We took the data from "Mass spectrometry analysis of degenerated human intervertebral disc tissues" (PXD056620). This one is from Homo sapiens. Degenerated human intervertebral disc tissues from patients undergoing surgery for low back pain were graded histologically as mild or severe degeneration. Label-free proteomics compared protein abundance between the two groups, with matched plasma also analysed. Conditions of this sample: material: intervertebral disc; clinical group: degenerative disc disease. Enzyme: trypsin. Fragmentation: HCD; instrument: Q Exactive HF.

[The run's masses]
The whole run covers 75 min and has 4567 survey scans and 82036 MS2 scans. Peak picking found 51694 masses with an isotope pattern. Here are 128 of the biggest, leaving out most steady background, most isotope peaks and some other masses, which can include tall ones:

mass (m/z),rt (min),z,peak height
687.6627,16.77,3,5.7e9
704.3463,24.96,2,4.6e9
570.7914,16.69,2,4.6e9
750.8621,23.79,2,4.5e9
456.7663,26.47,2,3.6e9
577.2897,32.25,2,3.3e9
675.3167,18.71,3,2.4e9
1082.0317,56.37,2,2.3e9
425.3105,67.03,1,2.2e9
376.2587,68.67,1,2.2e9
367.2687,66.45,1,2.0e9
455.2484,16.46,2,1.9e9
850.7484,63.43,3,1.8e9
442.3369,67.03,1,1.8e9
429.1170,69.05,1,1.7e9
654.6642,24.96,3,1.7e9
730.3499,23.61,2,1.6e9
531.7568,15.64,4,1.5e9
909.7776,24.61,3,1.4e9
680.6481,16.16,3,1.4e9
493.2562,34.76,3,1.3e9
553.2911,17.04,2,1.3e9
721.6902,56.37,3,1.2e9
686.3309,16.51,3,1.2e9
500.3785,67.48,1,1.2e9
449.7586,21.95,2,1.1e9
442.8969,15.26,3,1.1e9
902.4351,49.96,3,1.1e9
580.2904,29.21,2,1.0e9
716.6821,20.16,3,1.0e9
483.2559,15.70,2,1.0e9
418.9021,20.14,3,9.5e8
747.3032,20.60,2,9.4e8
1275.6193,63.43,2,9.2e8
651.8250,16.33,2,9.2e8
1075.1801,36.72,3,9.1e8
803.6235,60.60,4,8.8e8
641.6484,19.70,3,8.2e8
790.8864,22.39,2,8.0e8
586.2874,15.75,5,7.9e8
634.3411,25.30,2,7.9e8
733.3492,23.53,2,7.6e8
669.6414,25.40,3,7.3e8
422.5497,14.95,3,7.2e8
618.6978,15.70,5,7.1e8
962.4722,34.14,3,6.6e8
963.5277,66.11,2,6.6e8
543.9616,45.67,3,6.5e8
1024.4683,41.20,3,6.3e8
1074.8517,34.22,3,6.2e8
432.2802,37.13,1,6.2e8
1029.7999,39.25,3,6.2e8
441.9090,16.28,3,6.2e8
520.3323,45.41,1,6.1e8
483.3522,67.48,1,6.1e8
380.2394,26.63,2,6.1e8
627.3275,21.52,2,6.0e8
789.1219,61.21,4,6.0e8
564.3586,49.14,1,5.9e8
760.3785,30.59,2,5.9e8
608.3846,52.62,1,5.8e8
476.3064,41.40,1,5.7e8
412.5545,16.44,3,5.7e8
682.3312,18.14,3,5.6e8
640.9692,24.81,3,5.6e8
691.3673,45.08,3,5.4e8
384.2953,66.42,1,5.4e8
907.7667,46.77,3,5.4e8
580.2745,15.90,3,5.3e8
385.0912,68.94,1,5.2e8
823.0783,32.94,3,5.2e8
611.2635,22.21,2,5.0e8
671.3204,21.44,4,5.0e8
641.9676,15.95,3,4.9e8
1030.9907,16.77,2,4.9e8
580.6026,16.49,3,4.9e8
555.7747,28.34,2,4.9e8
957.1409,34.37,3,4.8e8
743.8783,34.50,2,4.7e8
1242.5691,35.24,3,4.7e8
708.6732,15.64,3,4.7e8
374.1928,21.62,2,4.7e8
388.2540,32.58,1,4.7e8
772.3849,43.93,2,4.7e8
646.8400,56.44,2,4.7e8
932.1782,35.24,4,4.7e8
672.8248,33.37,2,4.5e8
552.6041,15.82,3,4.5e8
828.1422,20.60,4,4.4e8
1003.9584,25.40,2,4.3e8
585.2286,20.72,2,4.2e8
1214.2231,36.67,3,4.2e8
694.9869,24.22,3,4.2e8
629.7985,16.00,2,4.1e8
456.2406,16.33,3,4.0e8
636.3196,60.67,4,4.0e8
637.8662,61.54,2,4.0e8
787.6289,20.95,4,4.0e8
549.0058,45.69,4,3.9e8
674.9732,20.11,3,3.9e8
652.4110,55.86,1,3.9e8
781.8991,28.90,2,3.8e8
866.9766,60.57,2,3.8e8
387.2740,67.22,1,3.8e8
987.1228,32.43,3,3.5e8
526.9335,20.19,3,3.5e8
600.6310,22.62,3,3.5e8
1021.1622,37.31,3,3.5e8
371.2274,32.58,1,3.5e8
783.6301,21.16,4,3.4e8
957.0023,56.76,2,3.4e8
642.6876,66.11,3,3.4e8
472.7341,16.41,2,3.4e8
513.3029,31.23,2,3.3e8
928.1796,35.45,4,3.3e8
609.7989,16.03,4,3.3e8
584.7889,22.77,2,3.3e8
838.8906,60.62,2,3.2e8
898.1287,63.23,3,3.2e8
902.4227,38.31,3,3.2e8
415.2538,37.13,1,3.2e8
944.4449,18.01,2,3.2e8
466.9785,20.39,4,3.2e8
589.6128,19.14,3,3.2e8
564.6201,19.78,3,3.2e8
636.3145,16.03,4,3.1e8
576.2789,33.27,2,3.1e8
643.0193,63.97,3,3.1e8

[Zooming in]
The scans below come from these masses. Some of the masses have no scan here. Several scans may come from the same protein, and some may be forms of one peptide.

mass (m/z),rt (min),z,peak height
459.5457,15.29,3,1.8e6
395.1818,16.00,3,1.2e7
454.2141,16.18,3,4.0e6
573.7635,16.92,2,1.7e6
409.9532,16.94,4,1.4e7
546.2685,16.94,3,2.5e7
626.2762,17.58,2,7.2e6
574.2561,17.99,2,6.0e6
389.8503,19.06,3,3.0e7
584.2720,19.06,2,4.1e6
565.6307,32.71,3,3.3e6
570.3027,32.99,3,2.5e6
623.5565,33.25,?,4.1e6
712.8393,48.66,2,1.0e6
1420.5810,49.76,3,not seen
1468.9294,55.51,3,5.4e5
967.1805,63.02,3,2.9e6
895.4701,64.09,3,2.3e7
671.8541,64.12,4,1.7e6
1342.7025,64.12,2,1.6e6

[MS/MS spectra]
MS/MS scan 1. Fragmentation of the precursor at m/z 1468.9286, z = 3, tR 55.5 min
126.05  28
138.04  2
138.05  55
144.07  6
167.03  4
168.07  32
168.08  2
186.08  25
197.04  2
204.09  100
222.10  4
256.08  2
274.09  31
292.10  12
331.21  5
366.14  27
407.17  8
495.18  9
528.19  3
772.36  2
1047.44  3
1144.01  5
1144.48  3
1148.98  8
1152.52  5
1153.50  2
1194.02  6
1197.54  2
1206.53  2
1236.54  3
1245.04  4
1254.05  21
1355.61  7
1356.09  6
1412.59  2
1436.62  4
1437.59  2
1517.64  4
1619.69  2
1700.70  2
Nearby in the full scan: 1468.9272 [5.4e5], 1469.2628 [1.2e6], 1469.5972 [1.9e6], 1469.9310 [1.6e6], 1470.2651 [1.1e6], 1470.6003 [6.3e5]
Top candidate: no confident match

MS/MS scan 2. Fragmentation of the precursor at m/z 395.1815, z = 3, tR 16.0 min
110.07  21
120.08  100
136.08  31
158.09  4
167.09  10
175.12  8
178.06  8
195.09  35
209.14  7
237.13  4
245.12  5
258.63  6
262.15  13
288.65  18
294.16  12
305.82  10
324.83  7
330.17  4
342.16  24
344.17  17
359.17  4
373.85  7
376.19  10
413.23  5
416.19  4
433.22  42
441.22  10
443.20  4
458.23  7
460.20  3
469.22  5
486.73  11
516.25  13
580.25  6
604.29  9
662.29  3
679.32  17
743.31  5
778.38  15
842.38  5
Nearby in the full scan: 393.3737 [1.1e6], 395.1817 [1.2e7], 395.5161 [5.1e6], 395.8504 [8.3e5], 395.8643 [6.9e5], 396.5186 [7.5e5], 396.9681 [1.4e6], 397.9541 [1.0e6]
Top candidate: FGHVYM(ox)GNSR, very high, 99%
Peak assignments: imm H (110.07); imm F (120.08); imm Y (136.08); y1-NH3 (158.09); internal-GH-CO (167.09); y1 (175.12); internal-GH (195.09); internal-HV-CO (209.14); internal-HV (237.13); y2-NH3 (245.12); y2 (262.15); internal-GHV (294.16); b3 (342.16); precursor-CH4SO+++ (373.85); y3 (376.19); a4 (413.23); y4-NH3 (416.19); y4 (433.22); b4 (441.22); y5-CH4SO (516.25); y5 (580.25); b5 (604.29); y6-CH4SO (679.32); y6 (743.31); y7-CH4SO (778.38); y7 (842.38)

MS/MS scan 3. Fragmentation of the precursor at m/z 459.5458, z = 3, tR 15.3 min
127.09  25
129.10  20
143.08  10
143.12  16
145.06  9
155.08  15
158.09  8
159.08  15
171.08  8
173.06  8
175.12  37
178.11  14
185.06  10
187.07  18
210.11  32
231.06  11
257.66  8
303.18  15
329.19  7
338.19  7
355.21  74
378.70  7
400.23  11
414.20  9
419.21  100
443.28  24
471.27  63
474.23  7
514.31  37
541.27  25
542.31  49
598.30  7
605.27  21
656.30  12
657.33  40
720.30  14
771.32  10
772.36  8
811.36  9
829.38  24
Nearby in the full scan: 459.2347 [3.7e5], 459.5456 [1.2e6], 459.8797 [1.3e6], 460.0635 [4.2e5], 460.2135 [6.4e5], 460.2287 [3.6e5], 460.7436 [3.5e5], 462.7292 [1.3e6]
Top candidate: GRVSAADN(deam)GEP(ox)MR, moderate, 65%; GRVSAADN(deam)GEPM(ox)R, very low, 30%
Peak assignments, assuming the first: internal-AA (143.08); internal-N(deam)G-CO (145.06); y1-NH3 (158.09); internal-SA (159.08); internal-N(deam)G (173.06); y1 (175.12); internal-AD (187.07); y3++ (210.11); internal-DN(deam) (231.06); b4 (400.23); y3 (419.21); a5 (443.28); b5 (471.27); a6 (514.31); b6 (542.31); y5 (605.27); b7 (657.33); y6 (720.30); b8 (772.36); b9-H2O (811.36); b9 (829.38)

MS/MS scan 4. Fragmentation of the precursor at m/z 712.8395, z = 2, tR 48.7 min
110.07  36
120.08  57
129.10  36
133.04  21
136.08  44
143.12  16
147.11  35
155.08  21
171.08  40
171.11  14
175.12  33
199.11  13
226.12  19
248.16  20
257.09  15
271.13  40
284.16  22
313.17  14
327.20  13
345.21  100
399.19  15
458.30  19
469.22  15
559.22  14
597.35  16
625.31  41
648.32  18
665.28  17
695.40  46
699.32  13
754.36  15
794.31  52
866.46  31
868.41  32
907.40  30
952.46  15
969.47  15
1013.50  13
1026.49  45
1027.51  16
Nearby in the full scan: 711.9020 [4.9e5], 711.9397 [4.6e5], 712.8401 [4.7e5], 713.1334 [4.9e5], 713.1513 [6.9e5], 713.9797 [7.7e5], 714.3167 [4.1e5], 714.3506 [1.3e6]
Top candidate: (fo)-EIQC(cam)SGYTLPTK, high, 90%
Peak assignments: y1-H2O (129.10); imm C(cam) (133.04); imm Y (136.08); y1 (147.11); y2 (248.16); b2 (271.13); y3-H2O (327.20); y3 (345.21); b3 (399.19); y4 (458.30); b4 (559.22); y11-H2O++ (625.31); y8 (866.46); y9 (1026.49)

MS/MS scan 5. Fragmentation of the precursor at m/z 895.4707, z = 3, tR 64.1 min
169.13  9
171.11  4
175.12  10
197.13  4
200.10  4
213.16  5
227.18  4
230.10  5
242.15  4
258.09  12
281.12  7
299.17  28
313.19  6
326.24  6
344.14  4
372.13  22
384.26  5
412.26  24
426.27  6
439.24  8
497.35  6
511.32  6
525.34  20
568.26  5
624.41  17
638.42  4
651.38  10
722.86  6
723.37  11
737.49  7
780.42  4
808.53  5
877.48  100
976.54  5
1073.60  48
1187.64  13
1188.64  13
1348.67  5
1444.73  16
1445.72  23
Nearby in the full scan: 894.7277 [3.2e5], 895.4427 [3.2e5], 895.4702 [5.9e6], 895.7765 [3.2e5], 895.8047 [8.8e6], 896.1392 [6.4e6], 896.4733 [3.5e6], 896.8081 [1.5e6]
Top candidate: VAQLIVIASDETPC(cam)NPVPESYLIR, very high, 99%
Peak assignments: internal-PV-CO (169.13); b2 (171.11); y1 (175.12); internal-PV (197.13); internal-AQ (200.10); internal-IV (213.16); internal-LI (227.18); internal-PC(cam)-CO (230.10); internal-QL (242.15); internal-PC(cam) (258.09); b3 (299.17); internal-AQL (313.19); internal-LIV (326.24); internal-PC(cam)N (372.13); y3-NH3 (384.26); b4 (412.26); internal-AQLI (426.27); y7++ (439.24); a5 (497.35); b5 (525.34); internal-PC(cam)NPV (568.26); b6 (624.41); y5 (651.38); y12++ (722.86); b7 (737.49); y6 (780.42); b8 (808.53); y7 (877.48); y8 (976.54); y9 (1073.60); y10 (1187.64); y10 isotope (1188.64); y12 (1444.73); y12 isotope (1445.72)

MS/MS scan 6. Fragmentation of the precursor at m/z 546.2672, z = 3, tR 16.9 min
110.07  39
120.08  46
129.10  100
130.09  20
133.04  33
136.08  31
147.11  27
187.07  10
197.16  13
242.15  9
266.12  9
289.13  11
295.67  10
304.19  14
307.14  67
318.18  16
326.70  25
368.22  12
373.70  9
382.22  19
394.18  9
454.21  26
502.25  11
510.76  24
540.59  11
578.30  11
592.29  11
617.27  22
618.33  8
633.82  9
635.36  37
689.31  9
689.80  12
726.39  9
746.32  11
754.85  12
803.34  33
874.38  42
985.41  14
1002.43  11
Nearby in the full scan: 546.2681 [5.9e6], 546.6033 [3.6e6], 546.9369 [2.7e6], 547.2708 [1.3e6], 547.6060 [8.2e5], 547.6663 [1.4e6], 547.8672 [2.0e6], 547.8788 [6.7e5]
Top candidate: KLQQHQAGEYFC(cam)K, very high, 99%
Peak assignments: imm H (110.07); imm F (120.08); y1-H2O (129.10); y1-NH3 (130.09); imm C(cam) (133.04); imm Y (136.08); y1 (147.11); internal-GE (187.07); internal-LQ (242.15); internal-QH (266.12); y2-H2O (289.13); y2 (307.14); b5++ (318.18); b6-NH3++ (373.70); b6++ (382.22); internal-QQH (394.18); y3 (454.21); b9-NH3++ (502.25); b9++ (510.76); precursor-NH3+++ (540.59); b10++ (592.29); b5-NH3 (618.33); b5 (635.36); y11-H2O++ (689.31); y11-NH3++ (689.80); y12++ (754.85); y6 (803.34); y7 (874.38); y8-NH3 (985.41); y8 (1002.43)

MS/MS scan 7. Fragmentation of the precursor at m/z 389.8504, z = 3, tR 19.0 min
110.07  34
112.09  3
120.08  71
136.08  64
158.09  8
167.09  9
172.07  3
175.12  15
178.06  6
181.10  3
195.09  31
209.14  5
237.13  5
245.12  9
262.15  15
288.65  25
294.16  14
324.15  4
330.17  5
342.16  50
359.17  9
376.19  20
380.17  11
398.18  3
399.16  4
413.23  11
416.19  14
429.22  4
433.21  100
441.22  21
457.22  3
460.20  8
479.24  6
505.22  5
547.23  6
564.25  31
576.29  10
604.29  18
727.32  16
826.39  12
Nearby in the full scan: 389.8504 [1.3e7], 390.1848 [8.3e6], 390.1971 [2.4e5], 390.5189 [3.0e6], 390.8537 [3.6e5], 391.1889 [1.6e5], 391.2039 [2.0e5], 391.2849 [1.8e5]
Against scan 2, this peptide measures about 15.99 Da lighter. Recurring here: scan 2's b3, b4, b5, y1, y2, y3 and y4. Moved by the same mass: that scan's y5 to 564.25, y6 to 727.32, y7 to 826.39.
Top candidate: FGHVYMGNSR, very high, 99%
Peak assignments: imm H (110.07); imm R-NH3 (112.09); imm F (120.08); imm Y (136.08); y1-NH3 (158.09); internal-GH-CO (167.09); internal-GN (172.07); y1 (175.12); internal-GH (195.09); internal-HV-CO (209.14); internal-HV (237.13); y2-NH3 (245.12); y2 (262.15); internal-GHV (294.16); b3-H2O (324.15); b3 (342.16); y3-NH3 (359.17); y3 (376.19); a4 (413.23); y4-NH3 (416.19); y4 (433.21); b4 (441.22); internal-GHVY (457.22); y5-NH3 (547.23); y5 (564.25); a5 (576.29); b5 (604.29); y6 (727.32); y7 (826.39)

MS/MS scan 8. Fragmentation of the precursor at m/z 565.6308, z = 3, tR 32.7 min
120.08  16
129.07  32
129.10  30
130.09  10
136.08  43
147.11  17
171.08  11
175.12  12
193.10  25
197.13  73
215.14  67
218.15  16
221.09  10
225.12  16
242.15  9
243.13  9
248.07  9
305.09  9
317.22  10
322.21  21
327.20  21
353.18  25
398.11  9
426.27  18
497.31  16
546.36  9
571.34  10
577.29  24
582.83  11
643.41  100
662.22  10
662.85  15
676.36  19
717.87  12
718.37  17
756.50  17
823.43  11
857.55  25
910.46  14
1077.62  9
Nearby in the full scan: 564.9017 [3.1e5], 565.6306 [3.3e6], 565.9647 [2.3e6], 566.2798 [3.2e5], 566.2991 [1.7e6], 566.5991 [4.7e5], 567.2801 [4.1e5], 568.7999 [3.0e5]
Top candidate: EIQC(cam)SGYTLPTKVAK, very high, 99%
Peak assignments: y1-H2O (129.10); y1-NH3 (130.09); imm Y (136.08); y1 (147.11); a2 (215.14); y2 (218.15); b2-H2O (225.12); internal-IQ (242.15); b2 (243.13); internal-C(cam)S (248.07); internal-C(cam)SG (305.09); y3 (317.22); y6++ (322.21); internal-PTK (327.20); b3-H2O (353.18); internal-PTKV (426.27); internal-PTKVA (497.31); y5 (546.36); y11++ (582.83); y6 (643.41); y12++ (662.85); y13-H2O++ (717.87); y13-H2O++ isotope (718.37); y7 (756.50); y8 (857.55); y10 (1077.62)
Likely also present: GYSFVTTAER (2+, m/z 565.78): y1 (175.12); b2 (221.09); y5 (577.29); y6 (676.36); y7 (823.43); y8 (910.46)

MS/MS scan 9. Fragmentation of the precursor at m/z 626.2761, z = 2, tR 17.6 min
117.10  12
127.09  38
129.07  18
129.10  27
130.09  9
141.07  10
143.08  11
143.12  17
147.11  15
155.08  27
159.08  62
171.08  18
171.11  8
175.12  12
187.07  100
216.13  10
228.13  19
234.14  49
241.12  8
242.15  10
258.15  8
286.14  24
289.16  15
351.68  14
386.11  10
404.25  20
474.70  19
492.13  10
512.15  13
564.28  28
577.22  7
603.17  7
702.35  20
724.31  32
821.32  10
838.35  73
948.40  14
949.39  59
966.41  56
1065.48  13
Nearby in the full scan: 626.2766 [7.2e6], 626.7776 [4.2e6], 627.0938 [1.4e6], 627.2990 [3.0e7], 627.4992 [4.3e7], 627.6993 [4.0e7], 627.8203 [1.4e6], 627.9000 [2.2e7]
Top candidate: DAVQNC(cam)C(cam)GISK, very high, 99%
Peak assignments: y1-H2O (129.10); y1-NH3 (130.09); internal-AV-CO (143.12); y1 (147.11); a2 (159.08); internal-AV (171.11); b2 (187.07); y2-H2O (216.13); internal-VQ (228.13); y2 (234.14); a3 (258.15); b3 (286.14); y4 (404.25); y8-H2O++ (474.70); y5 (564.28); y6 (724.31); y7-NH3 (821.32); y7 (838.35); y8-H2O (948.40); y8-NH3 (949.39); y8 (966.41); y9 (1065.48)

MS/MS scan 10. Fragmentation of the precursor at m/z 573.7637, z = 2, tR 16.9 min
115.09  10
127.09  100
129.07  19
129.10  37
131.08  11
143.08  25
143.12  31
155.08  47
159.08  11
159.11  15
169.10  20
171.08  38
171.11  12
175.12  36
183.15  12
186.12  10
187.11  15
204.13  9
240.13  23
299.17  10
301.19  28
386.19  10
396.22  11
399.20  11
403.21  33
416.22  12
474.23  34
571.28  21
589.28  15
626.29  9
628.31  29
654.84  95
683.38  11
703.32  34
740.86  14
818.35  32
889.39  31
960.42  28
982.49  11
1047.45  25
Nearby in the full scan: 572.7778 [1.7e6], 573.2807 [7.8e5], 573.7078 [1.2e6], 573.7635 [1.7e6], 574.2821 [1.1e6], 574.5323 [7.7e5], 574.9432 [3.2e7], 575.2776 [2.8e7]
Top candidate: VSAADNGEPMR, very high, 99%
Peak assignments: a2 (159.11); b2-H2O (169.10); y1 (175.12); b2 (187.11); b3-H2O (240.13); y3-NH3 (386.19); y3 (403.21); y5 (589.28); y6 (703.32); y7 (818.35); y8 (889.39); y9 (960.42); y10 (1047.45)

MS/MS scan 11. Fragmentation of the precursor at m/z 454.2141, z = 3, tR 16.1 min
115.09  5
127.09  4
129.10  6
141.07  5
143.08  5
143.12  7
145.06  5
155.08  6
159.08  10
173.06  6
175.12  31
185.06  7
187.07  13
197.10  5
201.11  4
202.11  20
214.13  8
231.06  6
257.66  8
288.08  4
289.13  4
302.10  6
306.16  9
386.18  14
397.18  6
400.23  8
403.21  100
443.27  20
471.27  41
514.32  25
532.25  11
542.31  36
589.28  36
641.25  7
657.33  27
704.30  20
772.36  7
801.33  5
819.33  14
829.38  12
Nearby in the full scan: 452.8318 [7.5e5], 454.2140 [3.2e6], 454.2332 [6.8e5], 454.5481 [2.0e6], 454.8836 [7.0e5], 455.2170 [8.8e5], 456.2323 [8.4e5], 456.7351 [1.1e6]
Relative to scan 10, this peptide measures about 214.11 Da heavier. The peaks in common include that scan's y1, y3 and y5.
Top candidate: GRVSAADN(deam)GEPMR, very high, 99%
Peak assignments: internal-AA-CO (115.09); internal-SA-H2O (141.07); internal-AA (143.08); internal-N(deam)G-CO (145.06); internal-SA (159.08); internal-N(deam)G (173.06); y1 (175.12); internal-AD (187.07); b2-NH3 (197.10); y3++ (202.11); b2 (214.13); internal-DN(deam) (231.06); internal-DN(deam)G (288.08); y2-NH3 (289.13); internal-ADN(deam) (302.10); y2 (306.16); y3-NH3 (386.18); b4 (400.23); y3 (403.21); a5 (443.27); b5 (471.27); y4 (532.25); b6 (542.31); y5 (589.28); b7 (657.33); y6 (704.30); b8 (772.36); y7-H2O (801.33); y7 (819.33); b9 (829.38)

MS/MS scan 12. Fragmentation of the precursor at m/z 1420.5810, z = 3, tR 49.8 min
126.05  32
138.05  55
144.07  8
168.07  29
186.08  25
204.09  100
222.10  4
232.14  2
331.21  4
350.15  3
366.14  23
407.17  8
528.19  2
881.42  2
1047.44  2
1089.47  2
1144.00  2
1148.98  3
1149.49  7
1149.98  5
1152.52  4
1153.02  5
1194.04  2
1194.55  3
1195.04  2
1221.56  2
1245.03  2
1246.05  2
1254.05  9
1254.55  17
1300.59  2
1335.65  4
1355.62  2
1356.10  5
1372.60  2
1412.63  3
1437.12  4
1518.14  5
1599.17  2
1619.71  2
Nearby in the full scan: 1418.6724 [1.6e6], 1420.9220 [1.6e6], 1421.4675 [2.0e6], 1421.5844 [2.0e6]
Top candidate: LPHDC(cam)FQNATNSFYYDVGR plus an N-glycan near 1956 Da; its composition is open, high, 90%
Peak assignments: HexNAc fragment (138.05); HexNAc fragment (144.07); HexNAc-2H2O (168.07); HexNAc-H2O (186.08); HexNAc (204.09); y2 (232.14); y3 (331.21); internal-PHD (350.15); HexHexNAc (366.14); Hex2HexNAc (528.19); y17++ (1047.44); Y0++ (1152.52); Y0++ isotope (1153.02); y10 (1221.56); Y1++ (1254.05); Y1++ isotope (1254.55); Y2++ (1355.62)

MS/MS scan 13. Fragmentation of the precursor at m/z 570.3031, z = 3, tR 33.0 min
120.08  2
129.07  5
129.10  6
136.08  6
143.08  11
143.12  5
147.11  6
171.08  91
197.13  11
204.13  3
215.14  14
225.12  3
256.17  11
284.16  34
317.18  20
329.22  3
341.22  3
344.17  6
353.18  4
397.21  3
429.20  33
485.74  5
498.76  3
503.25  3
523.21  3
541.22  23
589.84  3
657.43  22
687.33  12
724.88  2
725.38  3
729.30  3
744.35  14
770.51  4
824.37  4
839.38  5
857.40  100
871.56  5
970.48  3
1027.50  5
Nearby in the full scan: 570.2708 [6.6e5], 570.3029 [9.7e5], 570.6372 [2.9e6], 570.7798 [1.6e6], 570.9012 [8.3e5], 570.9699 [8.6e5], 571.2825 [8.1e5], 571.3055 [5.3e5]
Top candidate: EIQC(cam)SGYTLPTK(me)VAK, very low, 35%
Peak assignments: y1-H2O (129.10); imm Y (136.08); y1 (147.11); a2 (215.14); b2-H2O (225.12); y6++ (329.22); b3-H2O (353.18); y11++ (589.84); y6 (657.43); y13-H2O++ (724.88); y13-NH3++ (725.38); y7 (770.51); y8 (871.56)

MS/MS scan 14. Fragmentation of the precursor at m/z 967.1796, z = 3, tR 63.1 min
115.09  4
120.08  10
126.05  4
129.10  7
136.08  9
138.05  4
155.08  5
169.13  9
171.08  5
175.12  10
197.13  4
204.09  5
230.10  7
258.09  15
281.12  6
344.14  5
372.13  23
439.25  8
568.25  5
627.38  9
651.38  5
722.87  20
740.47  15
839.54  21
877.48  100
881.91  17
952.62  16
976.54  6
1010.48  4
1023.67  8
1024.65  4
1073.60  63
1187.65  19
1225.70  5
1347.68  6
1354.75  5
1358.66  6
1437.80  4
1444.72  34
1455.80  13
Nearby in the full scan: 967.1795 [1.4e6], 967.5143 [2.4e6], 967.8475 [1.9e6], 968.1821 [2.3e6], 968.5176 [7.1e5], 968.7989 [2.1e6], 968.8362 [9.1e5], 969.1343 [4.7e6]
Against scan 5, the neutral mass is about 215.13 Da heavier. Recurring here: that scan's y5, y7, y7++, y8, y9, y10, y12 and y12++. Moved by the same mass: that scan's b4 to 627.38 (b6 here), b5 to 740.47 (b7 here), b6 to 839.54 (b8 here), b7 to 952.62 (b9 here), b8 to 1023.67 (b10 here).
Top candidate: SKVAQLIVIASDETPC(cam)NPVPESYLIR, very high, 99%
Peak assignments: imm Y (136.08); internal-PV-CO (169.13); y1 (175.12); internal-PV (197.13); internal-PC(cam)-CO (230.10); internal-PC(cam) (258.09); internal-PC(cam)N (372.13); y7++ (439.25); internal-PC(cam)NPV (568.25); b6 (627.38); y5 (651.38); y12++ (722.87); b7 (740.47); b8 (839.54); y7 (877.48); b9 (952.62); y8 (976.54); b10 (1023.67); y9 (1073.60); y10 (1187.65); b12 (1225.70); y11 (1347.68); b13 (1354.75); b14-H2O (1437.80); y12 (1444.72); b14 (1455.80)

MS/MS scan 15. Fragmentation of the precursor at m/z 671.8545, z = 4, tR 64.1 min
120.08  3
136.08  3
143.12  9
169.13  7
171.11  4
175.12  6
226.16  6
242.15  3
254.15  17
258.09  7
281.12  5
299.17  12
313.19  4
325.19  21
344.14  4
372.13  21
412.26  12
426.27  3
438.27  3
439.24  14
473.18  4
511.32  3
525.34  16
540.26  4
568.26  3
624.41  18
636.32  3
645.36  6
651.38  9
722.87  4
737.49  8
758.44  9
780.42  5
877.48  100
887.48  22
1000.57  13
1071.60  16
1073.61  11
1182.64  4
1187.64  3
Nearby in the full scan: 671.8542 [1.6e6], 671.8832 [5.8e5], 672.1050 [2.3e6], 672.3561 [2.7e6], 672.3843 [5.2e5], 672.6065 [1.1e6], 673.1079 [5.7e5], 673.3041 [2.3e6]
Same neutral mass as scan 5, at another charge and at about the same time. Shared peaks include that scan's y1, y5, y6, y7, y7++, y9, y10 and y12++.
Top candidate: VAQLIVIASDETPC(cam)NPVPESYLIR, very high, 99%
Peak assignments: imm Y (136.08); a2 (143.12); b2 (171.11); y1 (175.12); internal-QL (242.15); internal-PC(cam) (258.09); b3 (299.17); internal-AQL (313.19); internal-PC(cam)N (372.13); b4 (412.26); internal-AQLI (426.27); y7++ (439.24); internal-TPC(cam)N (473.18); b5 (525.34); internal-PC(cam)NPV (568.26); b6 (624.41); y5 (651.38); y12++ (722.87); b7 (737.49); y6 (780.42); y7 (877.48); y9 (1073.61); y10 (1187.64)

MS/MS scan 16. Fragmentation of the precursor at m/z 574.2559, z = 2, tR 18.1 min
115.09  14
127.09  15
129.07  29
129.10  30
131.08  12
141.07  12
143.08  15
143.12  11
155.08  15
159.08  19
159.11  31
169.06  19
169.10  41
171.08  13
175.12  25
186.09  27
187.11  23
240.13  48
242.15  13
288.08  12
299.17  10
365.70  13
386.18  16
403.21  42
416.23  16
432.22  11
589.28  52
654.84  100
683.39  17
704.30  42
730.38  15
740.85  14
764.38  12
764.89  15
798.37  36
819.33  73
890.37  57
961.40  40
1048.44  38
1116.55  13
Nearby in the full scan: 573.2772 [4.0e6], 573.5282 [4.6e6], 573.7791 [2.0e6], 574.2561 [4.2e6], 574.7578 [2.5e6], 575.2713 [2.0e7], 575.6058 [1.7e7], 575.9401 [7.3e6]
Relative to scan 10, this peptide measures about 0.98 Da heavier. The peaks in common include scan 10's b2, y1, y3 and y5. Shifted by that mass: that scan's y6 to 704.30, y7 to 819.33, y8 to 890.37, y9 to 961.40, y10 to 1048.44.
Top candidate: VSAADN(deam)GEPMR, very high, 99%
Peak assignments: internal-AA-CO (115.09); internal-SA-CO (131.08); internal-SA-H2O (141.07); internal-AA (143.08); internal-SA (159.08); a2 (159.11); b2-H2O (169.10); y1 (175.12); b2 (187.11); b3-H2O (240.13); internal-DN(deam)G (288.08); y3-NH3 (386.18); y3 (403.21); y5 (589.28); y6 (704.30); y7 (819.33); y8 (890.37); y9 (961.40); y10 (1048.44)

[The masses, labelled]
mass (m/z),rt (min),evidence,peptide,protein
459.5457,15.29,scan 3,GRVSAADN(deam)GEP(ox)MR (site uncertain),CILP
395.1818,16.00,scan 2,FGHVYM(ox)GNSR,CILP
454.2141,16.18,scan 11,GRVSAADN(deam)GEPMR,CILP
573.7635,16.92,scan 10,VSAADNGEPMR,CILP
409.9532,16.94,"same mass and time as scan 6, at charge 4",KLQQHQAGEYFC(cam)K,CILP
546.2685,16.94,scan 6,KLQQHQAGEYFC(cam)K,CILP
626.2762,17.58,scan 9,DAVQNC(cam)C(cam)GISK,CILP
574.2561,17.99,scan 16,VSAADN(deam)GEPMR,CILP
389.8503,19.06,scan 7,FGHVYMGNSR,CILP
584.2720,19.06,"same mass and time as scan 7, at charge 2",FGHVYMGNSR,CILP
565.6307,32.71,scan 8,EIQC(cam)SGYTLPTKVAK,CILP
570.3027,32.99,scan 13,EIQC(cam)SGYTLPTK(me)VAK (only a guess),"CILP, if the peptide is right"
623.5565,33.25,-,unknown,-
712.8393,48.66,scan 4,(fo)-EIQC(cam)SGYTLPTK,CILP
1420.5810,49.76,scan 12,LPHDC(cam)FQNATNSFYYDVGR plus an N-glycan near 1956 Da; its composition is open,CILP
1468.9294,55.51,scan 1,unknown,-
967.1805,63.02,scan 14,SKVAQLIVIASDETPC(cam)NPVPESYLIR,CILP
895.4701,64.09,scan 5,VAQLIVIASDETPC(cam)NPVPESYLIR,CILP
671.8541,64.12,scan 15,VAQLIVIASDETPC(cam)NPVPESYLIR,CILP
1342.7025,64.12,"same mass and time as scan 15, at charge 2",VAQLIVIASDETPC(cam)NPVPESYLIR,CILP

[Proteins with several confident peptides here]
- Scans 2, 3, 4, 5, 6, 7, 8, 9, 10, 11, 12, 14, 15 and 16: 10 peptides of Cartilage intermediate layer protein 1 (CILP, O75339). These scans cover residues 365-377, 387-431, 449-459, 464-478 and 494-516 of its 1184 residues. Scan 13 may belong here too.